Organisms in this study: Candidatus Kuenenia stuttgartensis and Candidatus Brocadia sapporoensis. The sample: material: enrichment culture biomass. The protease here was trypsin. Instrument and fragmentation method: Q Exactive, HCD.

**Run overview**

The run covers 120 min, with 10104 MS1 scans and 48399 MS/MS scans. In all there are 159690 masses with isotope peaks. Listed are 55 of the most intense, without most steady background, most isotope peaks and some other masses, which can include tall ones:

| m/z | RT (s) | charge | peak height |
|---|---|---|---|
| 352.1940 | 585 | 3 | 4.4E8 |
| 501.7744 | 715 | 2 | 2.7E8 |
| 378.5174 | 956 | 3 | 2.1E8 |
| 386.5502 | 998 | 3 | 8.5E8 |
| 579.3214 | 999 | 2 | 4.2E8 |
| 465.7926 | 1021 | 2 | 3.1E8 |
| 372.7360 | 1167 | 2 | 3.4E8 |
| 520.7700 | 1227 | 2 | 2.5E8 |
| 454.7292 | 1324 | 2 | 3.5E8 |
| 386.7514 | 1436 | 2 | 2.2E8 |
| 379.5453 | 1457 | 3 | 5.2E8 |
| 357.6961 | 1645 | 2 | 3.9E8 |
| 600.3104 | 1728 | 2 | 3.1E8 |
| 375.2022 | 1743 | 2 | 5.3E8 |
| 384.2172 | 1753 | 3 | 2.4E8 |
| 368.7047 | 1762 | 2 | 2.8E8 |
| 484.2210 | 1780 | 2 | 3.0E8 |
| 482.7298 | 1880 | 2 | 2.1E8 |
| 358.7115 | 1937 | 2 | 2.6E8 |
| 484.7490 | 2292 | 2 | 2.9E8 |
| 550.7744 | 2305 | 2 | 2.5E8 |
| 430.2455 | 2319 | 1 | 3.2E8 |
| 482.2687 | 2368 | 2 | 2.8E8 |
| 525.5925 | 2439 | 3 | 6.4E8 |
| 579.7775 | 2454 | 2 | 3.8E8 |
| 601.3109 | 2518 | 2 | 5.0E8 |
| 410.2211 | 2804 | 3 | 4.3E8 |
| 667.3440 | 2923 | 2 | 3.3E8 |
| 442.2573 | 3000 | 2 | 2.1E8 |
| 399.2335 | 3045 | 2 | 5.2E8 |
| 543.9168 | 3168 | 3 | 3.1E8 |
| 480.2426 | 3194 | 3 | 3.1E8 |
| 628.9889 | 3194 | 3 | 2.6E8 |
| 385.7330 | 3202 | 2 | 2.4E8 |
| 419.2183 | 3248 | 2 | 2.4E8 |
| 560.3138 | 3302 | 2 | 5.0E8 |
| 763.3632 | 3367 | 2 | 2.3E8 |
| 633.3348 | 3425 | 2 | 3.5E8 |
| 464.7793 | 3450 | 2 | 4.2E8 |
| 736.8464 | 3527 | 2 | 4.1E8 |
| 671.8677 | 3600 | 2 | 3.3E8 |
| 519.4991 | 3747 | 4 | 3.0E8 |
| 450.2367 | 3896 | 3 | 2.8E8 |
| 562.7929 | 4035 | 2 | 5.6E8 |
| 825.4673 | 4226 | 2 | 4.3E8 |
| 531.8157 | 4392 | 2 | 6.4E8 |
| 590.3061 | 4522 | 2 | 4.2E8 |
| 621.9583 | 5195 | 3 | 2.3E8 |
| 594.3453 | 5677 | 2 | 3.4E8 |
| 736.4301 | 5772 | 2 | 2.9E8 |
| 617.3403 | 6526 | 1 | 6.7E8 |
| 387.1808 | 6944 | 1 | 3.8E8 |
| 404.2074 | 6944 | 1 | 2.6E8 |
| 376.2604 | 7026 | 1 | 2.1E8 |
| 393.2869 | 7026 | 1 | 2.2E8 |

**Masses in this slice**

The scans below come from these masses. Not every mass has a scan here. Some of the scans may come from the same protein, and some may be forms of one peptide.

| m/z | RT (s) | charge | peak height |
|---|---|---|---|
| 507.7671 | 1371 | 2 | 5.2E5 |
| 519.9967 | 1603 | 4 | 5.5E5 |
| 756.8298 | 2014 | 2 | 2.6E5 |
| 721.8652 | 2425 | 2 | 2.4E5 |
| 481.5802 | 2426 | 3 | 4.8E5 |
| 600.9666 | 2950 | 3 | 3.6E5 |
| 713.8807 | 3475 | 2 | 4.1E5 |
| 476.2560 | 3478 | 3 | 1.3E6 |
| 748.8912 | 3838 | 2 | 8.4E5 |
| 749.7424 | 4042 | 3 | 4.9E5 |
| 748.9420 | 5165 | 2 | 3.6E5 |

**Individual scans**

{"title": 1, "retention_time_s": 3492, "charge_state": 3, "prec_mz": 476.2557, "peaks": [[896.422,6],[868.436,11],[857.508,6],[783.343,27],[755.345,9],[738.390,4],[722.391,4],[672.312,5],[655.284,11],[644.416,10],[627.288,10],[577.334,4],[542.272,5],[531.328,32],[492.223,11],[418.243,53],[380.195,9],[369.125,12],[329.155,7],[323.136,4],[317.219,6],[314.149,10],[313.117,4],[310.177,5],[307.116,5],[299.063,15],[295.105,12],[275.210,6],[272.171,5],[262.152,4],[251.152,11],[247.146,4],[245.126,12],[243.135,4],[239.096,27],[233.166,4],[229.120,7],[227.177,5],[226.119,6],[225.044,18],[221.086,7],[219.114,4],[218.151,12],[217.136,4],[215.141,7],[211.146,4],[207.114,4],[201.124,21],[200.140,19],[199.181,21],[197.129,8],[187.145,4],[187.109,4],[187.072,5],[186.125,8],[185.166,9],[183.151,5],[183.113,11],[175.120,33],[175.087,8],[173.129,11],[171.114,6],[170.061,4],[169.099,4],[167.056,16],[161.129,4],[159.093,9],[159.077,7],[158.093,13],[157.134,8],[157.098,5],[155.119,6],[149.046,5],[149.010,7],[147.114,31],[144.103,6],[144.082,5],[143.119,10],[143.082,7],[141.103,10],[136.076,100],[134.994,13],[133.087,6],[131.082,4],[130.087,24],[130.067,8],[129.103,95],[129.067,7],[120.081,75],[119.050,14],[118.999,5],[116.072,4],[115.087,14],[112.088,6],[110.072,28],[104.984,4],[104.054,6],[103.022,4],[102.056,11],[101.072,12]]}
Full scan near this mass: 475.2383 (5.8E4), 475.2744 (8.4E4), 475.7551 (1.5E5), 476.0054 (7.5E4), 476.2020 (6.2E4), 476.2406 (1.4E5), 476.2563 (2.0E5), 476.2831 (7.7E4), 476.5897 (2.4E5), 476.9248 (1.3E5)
Fragment matches:
ion	m/z
Q immonium	101.072
R-NH3 immonium	112.088
Y immonium	136.076
y1-NH3	158.093
y1	175.120
y2-NH3	245.126
y2	262.152
b3	329.155
y4	418.243
b4	492.223
y5	531.328
a5	627.288
y6	644.416
b5	655.284
a6	755.345
b6	783.343
a7	868.436
b7	896.422
Candidate peptides:
1. GRDYYQILGVSR, probability 99%
From: Chaperone protein DnaJ (dnaJ, Q1PY59, Kuenenia stuttgartiensis)

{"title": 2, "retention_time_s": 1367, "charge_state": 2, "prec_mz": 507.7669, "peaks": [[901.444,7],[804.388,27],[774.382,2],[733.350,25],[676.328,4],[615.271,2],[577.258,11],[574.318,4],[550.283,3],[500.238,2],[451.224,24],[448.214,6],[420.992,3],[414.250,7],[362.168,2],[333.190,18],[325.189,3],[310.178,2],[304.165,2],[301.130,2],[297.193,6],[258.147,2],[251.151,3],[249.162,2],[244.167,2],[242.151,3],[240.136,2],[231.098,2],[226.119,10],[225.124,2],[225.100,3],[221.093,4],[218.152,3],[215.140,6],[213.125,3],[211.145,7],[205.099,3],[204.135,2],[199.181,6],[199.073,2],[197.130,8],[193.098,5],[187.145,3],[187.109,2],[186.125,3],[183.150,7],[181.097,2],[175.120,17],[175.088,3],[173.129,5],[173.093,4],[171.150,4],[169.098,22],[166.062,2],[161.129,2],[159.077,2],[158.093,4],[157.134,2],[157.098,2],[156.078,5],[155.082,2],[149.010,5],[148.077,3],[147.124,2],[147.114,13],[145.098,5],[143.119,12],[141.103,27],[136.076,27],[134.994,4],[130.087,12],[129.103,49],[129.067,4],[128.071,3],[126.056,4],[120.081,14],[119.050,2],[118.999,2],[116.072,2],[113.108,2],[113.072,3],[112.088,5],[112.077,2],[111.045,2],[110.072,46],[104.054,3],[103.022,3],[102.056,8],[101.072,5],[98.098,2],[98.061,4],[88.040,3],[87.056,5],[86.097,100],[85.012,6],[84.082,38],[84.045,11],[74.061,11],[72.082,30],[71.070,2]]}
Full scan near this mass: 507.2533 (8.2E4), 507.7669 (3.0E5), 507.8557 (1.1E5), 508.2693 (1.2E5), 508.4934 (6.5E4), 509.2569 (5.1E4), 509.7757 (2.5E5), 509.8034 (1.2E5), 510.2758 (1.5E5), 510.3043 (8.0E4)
Fragment matches:
ion	m/z
V immonium	72.082
T immonium	74.061
E-H2O immonium	84.045
L/I immonium	86.097
D immonium	88.040
E immonium	102.056
R-NH3 immonium	112.088
y1-NH3	158.093
y1	175.120
a2	183.150
b2	211.145
PAG internal	226.119
PAGV internal	325.189
y3	333.190
y4	448.214
y9(2+)	451.224
y5	577.258
y6	676.328
y7	733.350
y8	804.388
y9	901.444
Candidate peptides:
1. IPAGVEDGTR, probability 99%
From: Chaperone protein DnaJ (dnaJ, Q1PY59, Kuenenia stuttgartiensis)

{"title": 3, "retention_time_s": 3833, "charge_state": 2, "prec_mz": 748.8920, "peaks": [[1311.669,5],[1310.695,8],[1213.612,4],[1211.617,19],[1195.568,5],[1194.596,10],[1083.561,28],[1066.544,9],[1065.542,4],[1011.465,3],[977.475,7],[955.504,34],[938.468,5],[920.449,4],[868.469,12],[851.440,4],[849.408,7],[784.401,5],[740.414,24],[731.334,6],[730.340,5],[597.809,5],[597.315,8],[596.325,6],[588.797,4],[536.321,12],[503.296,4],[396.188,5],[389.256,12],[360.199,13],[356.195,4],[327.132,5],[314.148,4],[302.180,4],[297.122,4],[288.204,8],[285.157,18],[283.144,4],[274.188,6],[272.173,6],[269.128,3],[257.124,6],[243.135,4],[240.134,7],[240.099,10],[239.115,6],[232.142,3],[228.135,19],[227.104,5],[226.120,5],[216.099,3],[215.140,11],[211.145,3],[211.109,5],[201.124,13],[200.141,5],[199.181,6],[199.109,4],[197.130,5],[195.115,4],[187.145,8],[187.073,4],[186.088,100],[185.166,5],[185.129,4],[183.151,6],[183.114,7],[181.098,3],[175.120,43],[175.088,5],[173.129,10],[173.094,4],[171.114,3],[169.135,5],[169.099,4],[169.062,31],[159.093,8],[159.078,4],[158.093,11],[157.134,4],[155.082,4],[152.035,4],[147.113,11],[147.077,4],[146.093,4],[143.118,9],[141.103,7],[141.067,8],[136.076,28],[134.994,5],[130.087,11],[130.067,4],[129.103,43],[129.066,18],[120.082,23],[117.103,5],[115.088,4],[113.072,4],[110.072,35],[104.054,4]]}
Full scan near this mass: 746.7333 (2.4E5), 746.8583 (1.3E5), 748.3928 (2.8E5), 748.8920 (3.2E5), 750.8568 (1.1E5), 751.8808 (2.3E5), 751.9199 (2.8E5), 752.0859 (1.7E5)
Fragment matches:
ion	m/z
F immonium	120.082
a2	158.093
b2-NH3	169.062
y1	175.120
b2	186.088
TL-CO internal	187.145
TL-H2O internal	197.130
QV-CO internal	200.141
TL internal	215.140
QS internal	216.099
QV internal	228.135
QQ internal	257.124
b3	285.157
y2	288.204
QVQ internal	356.195
y3	389.256
b4-NH3	396.188
y4	536.321
y10-H2O(2+)	597.315
y6	740.414
y7-NH3	851.440
y7	868.469
y8-NH3	938.468
y8	955.504
y9-H2O	1065.542
y9-NH3	1066.544
y9	1083.561
y10-NH3	1194.596
y10	1211.617
y11	1310.695
Candidate peptides:
1. GQVQQSQGFFTLR at M+1, probability 99%
From: Chaperone protein DnaJ (dnaJ, Q1PY59, Kuenenia stuttgartiensis)

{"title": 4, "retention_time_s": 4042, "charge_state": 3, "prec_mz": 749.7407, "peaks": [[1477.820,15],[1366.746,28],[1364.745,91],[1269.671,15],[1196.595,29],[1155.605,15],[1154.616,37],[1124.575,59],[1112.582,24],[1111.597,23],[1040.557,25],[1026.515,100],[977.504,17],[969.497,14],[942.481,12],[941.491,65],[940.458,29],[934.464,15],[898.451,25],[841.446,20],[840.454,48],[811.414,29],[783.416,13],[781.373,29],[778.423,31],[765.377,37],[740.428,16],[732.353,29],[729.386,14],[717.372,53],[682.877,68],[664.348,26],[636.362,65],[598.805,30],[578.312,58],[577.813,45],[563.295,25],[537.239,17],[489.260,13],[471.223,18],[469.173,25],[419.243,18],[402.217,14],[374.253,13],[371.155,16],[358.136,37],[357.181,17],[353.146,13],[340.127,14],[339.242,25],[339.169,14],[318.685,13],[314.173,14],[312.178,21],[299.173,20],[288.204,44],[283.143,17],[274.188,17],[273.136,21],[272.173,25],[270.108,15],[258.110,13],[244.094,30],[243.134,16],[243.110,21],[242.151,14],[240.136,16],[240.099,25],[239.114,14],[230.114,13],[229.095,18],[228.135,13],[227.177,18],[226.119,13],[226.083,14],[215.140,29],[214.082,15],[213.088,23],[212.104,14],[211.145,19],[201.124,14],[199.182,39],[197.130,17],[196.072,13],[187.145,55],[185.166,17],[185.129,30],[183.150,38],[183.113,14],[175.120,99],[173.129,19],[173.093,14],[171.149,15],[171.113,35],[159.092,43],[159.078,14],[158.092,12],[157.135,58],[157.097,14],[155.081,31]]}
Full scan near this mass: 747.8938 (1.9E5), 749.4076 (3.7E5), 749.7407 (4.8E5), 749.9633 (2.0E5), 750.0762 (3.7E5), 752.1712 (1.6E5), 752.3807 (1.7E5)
Fragment matches:
ion	m/z
y1-NH3	158.092
b2	171.113
y1	175.120
GEG-H2O internal	226.083
GEG internal	244.094
b3	299.173
y2	312.178
y5(2+)	318.685
NEI-H2O internal	339.169
PIK internal	339.242
NNE-H2O internal	340.127
NEI internal	357.181
NNE internal	358.136
NNEI internal	471.223
y10(2+)	577.813
y10(2+) isotope	578.312
y5	636.362
y12(2+)	682.877
y6	783.416
y7	840.454
y8	969.497
y9	1026.515
y10	1154.616
y12	1364.745
y13	1477.820
Candidate peptides:
1. GIQNNEIIPIKGEGFPNIHR at M+1, probability 35%
2. GIQN(deam)NEIIPIKGEGFPNIHR, probability 35%
3. GIQNN(deam)EIIPIKGEGFPNIHR, probability 25%
From: Chaperone protein DnaJ (dnaJ, Q1PY59, Kuenenia stuttgartiensis)

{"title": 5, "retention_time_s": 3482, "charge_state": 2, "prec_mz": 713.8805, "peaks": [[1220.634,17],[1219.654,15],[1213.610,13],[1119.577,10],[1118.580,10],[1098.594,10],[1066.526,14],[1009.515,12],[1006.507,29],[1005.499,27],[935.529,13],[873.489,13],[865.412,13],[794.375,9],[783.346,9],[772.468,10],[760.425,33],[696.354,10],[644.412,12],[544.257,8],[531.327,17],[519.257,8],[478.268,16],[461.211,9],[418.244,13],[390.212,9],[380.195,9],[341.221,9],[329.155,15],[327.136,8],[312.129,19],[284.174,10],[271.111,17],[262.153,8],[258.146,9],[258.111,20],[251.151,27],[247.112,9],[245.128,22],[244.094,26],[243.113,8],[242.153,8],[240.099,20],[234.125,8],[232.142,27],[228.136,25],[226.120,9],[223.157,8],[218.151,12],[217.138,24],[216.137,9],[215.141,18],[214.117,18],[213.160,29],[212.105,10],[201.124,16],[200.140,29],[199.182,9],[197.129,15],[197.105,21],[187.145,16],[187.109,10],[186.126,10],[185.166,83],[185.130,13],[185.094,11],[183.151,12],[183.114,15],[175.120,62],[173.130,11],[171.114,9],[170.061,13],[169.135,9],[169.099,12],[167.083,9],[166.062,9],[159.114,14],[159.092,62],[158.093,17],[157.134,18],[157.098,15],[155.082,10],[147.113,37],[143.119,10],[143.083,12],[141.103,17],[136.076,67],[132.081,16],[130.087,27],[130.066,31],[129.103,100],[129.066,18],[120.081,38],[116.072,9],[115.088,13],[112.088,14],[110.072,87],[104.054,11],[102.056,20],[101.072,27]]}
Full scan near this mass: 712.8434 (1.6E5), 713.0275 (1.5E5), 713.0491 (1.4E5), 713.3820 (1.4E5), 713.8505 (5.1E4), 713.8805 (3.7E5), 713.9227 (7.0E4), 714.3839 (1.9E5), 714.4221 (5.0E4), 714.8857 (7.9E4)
The same neutral mass as scan 1, in a different charge state and at about the same time. Shared peaks include scan 1's b3, b6, y1, y2, y4, y5 and y6.
Fragment matches:
ion	m/z
Q immonium	101.072
R-NH3 immonium	112.088
Y immonium	136.076
y1-NH3	158.093
y1	175.120
b2-NH3	197.105
y2-NH3	245.128
y2	262.153
b3-NH3	312.129
b3	329.155
y4	418.244
y5	531.327
y6	644.412
y7	772.468
b6	783.346
y8	935.529
b8	1009.515
b9	1066.526
y9	1098.594
y10	1213.610
Candidate peptides:
1. GRDYYQILGVSR, probability 99%
From: Chaperone protein DnaJ (dnaJ, Q1PY59, Kuenenia stuttgartiensis)
Another precursor seems to contribute: WTSSVNEITIGATKEEGGTR, 3+, precursor 712.69. Ions: y4 390.212, y5 519.257, y10 1005.499, y11 1118.580

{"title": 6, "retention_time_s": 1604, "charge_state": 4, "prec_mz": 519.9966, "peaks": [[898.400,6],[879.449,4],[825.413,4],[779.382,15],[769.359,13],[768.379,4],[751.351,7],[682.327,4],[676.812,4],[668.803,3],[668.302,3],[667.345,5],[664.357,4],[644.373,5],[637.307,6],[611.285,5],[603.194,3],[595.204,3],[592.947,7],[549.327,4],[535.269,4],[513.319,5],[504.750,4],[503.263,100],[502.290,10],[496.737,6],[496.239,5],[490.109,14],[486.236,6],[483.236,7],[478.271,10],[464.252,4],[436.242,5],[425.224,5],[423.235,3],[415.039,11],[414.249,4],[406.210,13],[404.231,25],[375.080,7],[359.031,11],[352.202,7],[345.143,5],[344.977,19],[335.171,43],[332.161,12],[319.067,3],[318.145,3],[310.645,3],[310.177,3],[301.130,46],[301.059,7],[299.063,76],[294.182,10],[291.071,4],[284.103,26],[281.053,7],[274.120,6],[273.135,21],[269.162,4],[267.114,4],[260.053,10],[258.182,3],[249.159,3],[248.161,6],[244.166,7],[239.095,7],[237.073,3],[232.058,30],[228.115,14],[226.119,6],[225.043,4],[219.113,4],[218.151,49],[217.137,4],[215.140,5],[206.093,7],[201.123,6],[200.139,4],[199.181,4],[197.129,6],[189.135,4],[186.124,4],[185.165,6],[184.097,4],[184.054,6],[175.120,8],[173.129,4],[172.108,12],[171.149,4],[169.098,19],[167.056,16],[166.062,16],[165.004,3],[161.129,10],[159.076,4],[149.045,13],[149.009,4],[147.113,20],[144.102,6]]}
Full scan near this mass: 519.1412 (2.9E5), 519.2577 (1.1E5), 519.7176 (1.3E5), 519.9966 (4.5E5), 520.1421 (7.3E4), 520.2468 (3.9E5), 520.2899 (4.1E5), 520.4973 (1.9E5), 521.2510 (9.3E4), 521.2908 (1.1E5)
Fragment matches:
ion	m/z
y1	147.113
a2	273.135
y2	294.182
b2	301.130
y3	425.224
y8-H2O(2+)	504.750
y4-H2O	535.269
y15(3+)	592.947
y5	682.327
y6-H2O	751.351
y6	769.359
y7	898.400
Candidate peptides:
1. YHPDRNPGNKESEQMFK, probability 90%
From: Chaperone protein DnaJ (dnaJ, Q1PY59, Kuenenia stuttgartiensis)

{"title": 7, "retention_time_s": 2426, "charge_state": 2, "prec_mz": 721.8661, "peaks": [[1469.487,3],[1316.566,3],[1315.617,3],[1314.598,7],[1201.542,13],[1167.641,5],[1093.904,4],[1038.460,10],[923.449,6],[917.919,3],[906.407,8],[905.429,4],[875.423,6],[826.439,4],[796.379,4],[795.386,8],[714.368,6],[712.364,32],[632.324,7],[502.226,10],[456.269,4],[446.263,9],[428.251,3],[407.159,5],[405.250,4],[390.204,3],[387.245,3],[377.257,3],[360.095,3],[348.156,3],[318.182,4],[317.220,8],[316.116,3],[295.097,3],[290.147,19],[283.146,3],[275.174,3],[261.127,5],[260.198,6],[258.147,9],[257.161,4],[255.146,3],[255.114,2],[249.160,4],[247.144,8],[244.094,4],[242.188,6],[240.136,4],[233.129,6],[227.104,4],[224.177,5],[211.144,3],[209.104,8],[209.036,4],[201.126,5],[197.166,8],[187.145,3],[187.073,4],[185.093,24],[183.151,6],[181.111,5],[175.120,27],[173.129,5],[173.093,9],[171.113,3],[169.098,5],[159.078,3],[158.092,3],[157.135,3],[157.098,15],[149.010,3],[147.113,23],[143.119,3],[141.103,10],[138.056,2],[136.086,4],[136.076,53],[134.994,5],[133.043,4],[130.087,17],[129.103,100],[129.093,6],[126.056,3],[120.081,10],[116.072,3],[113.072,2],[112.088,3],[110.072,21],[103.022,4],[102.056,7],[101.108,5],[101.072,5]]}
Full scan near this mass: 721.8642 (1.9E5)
Fragment matches:
ion	m/z
Q immonium	101.072
a1	101.108
E immonium	102.056
y1-H2O	129.103
y1-NH3	130.087
Y immonium	136.076
y1	147.113
b2-H2O	224.177
b2	242.188
y2	260.198
GEE internal	316.116
y3	317.220
a3	377.257
b3-H2O	387.245
b3	405.250
YDQ internal	407.159
y4-H2O	428.251
y4	446.263
y6	632.324
y7	795.386
y8-H2O	905.429
y8	923.449
y10	1201.542
Candidate peptides:
1. KLYDQYGEEGLK, probability 99%
From: Chaperone protein DnaJ (dnaJ, Q1PY59, Kuenenia stuttgartiensis)

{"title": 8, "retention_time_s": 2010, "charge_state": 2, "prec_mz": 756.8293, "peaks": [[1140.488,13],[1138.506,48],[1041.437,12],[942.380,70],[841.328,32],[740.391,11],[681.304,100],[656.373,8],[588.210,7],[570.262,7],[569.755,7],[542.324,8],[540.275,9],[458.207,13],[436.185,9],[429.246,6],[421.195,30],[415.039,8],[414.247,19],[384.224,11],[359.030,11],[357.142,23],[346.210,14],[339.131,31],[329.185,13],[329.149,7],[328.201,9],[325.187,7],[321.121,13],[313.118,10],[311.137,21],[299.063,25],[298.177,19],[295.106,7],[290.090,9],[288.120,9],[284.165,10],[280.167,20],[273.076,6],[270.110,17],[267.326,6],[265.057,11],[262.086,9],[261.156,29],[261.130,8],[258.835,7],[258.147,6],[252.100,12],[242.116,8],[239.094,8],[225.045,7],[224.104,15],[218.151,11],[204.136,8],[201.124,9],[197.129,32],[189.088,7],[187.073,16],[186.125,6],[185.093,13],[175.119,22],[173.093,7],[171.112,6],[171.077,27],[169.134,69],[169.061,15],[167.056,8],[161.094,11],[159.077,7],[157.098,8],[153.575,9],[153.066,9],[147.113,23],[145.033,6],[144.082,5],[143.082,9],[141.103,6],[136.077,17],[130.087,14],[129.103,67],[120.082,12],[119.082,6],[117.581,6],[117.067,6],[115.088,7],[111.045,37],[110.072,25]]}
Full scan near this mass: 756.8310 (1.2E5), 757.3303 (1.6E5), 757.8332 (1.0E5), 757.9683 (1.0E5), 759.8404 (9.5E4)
Fragment matches:
ion	m/z
y1-H2O	129.103
y1-NH3	130.087
Y immonium	136.077
y1	147.113
a2	159.077
b2-H2O	169.061
y2-H2O	186.125
b2	187.073
y2	204.136
y3	261.156
b3-H2O	270.110
PVT-H2O internal	280.167
b3	288.120
PVT internal	298.177
b4-H2O	357.142
PVTC(cam) internal	458.207
y10(2+)	569.755
y6	681.304
y7	841.328
y8	942.380
y9	1041.437
y10	1138.506
Candidate peptides:
1. EGTSPVTC(cam)PYC(cam)GGK, probability 99%
From: Chaperone protein DnaJ (dnaJ, Q1PY59, Kuenenia stuttgartiensis)

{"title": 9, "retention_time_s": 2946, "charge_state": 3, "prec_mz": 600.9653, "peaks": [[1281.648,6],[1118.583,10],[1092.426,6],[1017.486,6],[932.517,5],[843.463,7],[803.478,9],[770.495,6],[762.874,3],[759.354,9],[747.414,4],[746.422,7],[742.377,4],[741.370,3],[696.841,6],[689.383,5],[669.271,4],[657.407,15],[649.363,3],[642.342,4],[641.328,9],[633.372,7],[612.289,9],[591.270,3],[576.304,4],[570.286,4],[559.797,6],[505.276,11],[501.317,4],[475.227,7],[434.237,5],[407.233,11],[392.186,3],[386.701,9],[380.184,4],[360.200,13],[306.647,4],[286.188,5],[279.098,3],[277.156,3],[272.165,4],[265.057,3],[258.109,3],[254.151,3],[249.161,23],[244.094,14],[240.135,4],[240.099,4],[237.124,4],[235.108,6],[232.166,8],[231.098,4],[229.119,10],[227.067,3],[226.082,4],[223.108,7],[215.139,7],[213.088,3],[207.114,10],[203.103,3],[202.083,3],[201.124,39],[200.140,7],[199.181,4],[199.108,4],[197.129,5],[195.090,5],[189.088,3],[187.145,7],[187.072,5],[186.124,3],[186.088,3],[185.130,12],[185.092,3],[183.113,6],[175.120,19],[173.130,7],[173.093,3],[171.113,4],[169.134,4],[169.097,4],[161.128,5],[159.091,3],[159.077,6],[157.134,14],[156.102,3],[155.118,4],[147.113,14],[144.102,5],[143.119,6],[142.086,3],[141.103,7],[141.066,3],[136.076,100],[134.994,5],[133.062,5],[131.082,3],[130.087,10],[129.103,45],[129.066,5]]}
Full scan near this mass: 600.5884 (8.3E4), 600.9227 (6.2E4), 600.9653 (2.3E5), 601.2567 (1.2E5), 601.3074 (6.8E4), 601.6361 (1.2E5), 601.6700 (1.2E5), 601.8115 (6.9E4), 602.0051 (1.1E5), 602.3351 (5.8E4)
Fragment matches:
ion	m/z
Y immonium	136.076
y1	175.120
a2	249.161
b2	277.156
b3	392.186
y4	434.237
y5	505.276
y11(2+)	559.797
y6	633.372
y12(2+)	641.328
y13-NH3(2+)	696.841
y14(2+)	762.874
y8	803.478
y9	932.517
y11	1118.583
y12	1281.648
Candidate peptides:
1. LYDQYGEEGLKATGTR, probability 99%
From: Chaperone protein DnaJ (dnaJ, Q1PY59, Kuenenia stuttgartiensis)

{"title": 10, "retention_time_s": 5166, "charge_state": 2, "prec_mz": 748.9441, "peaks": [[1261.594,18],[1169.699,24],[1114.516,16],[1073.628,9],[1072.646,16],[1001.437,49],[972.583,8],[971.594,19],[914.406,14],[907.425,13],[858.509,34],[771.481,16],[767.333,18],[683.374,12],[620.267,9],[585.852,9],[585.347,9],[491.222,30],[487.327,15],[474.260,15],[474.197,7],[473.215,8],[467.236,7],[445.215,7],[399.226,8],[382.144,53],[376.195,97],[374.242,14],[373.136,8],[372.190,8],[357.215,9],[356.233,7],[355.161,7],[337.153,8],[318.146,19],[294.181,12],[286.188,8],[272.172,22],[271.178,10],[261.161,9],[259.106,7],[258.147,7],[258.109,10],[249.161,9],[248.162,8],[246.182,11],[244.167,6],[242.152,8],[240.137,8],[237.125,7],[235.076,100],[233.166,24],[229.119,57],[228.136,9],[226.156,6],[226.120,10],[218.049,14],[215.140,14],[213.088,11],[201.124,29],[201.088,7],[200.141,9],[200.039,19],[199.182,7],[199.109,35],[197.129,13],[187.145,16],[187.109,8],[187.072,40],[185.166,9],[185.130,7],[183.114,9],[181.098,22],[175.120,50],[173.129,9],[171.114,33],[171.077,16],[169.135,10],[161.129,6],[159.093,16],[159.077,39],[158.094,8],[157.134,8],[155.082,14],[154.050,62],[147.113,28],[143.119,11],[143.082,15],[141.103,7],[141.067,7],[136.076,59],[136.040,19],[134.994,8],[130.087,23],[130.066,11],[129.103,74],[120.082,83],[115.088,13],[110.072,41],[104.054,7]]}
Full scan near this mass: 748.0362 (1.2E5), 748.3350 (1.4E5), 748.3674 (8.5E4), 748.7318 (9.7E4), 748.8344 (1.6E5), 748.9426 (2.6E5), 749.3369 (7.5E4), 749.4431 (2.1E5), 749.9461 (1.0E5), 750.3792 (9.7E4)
Fragment matches:
ion	m/z
y1-H2O	129.103
y1-NH3	130.087
y1	147.113
a2	201.124
b2	229.119
y2	246.182
y3-H2O	356.233
y3-NH3	357.215
y3	374.242
y4	487.327
y11(2+)	585.347
y11(2+) isotope	585.852
y7	771.481
y8	858.509
y9	971.594
y10	1072.646
y11	1169.699
Candidate peptides:
1. IDVPTLSGNIIQVK, probability 50%
2. LDVPTLSGNIIQVK, probability 50%
From: Chaperone protein DnaJ (dnaJ, Q1PY59, Kuenenia stuttgartiensis)

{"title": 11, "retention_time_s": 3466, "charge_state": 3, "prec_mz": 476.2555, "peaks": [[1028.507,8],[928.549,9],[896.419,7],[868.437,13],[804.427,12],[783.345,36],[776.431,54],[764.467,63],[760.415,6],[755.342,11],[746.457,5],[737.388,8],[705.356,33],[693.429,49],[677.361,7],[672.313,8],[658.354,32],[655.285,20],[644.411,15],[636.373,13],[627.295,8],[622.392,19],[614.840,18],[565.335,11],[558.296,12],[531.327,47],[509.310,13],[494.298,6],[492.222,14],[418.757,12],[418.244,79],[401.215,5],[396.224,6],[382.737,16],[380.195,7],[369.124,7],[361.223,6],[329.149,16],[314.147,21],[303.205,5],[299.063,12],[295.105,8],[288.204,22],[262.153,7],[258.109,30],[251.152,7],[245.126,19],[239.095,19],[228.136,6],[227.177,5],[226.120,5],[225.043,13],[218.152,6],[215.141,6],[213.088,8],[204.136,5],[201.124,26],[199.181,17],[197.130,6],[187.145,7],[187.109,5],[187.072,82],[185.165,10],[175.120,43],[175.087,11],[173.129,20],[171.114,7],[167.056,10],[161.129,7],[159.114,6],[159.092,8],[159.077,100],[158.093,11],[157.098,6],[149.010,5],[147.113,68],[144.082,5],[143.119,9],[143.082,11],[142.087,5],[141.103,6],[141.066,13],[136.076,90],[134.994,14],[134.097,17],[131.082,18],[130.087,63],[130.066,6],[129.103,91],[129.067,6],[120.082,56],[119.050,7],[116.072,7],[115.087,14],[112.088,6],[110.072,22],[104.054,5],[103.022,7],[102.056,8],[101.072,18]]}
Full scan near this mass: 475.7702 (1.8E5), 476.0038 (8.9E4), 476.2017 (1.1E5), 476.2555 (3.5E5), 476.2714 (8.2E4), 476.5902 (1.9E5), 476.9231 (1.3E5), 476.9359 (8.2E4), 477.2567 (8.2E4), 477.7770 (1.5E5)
Same precursor as scan 1 and at about the same time. Shared peaks include that scan's b4, b5, b6, y1, y2, y4, y5 and y6.
Fragment matches:
ion	m/z
Q immonium	101.072
R-NH3 immonium	112.088
Y immonium	136.076
y1-NH3	158.093
y1	175.120
y2-NH3	245.126
y2	262.153
y3	361.223
y4-NH3	401.215
y4	418.244
b4	492.222
y5	531.327
a5	627.295
y6	644.411
b5	655.285
b6	783.345
Candidate peptides:
1. GRDYYQILGVSR, probability 99%
From: Chaperone protein DnaJ (dnaJ, Q1PY59, Kuenenia stuttgartiensis)

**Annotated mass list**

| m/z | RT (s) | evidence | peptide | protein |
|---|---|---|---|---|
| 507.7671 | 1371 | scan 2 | IPAGVEDGTR | dnaJ |
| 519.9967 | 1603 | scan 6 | YHPDRNPGNKESEQMFK | dnaJ |
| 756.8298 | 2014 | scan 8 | EGTSPVTC(cam)PYC(cam)GGK | dnaJ |
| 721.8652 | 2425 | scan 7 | KLYDQYGEEGLK | dnaJ |
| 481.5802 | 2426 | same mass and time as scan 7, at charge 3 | KLYDQYGEEGLK | dnaJ |
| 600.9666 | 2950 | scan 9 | LYDQYGEEGLKATGTR | dnaJ |
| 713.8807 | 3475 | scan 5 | GRDYYQILGVSR | dnaJ |
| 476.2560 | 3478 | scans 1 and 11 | GRDYYQILGVSR | dnaJ |
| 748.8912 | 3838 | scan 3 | GQVQQSQGFFTLR at M+1 | dnaJ |
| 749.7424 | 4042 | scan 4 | GIQNNEIIPIKGEGFPNIHR at M+1 (uncertain) | dnaJ |
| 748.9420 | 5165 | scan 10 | IDVPTLSGNIIQVK (I or L uncertain) | dnaJ |

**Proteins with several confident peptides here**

- Scans 1, 2, 3, 4, 5, 6, 7, 8, 9, 10 and 11: 9 peptides of Chaperone protein DnaJ (dnaJ, Q1PY59, Kuenenia stuttgartiensis). These scans cover residues 2-13, 31-47, 63-79, 158-184, 220-229, 284-297 and 301-320 of its 372 residues.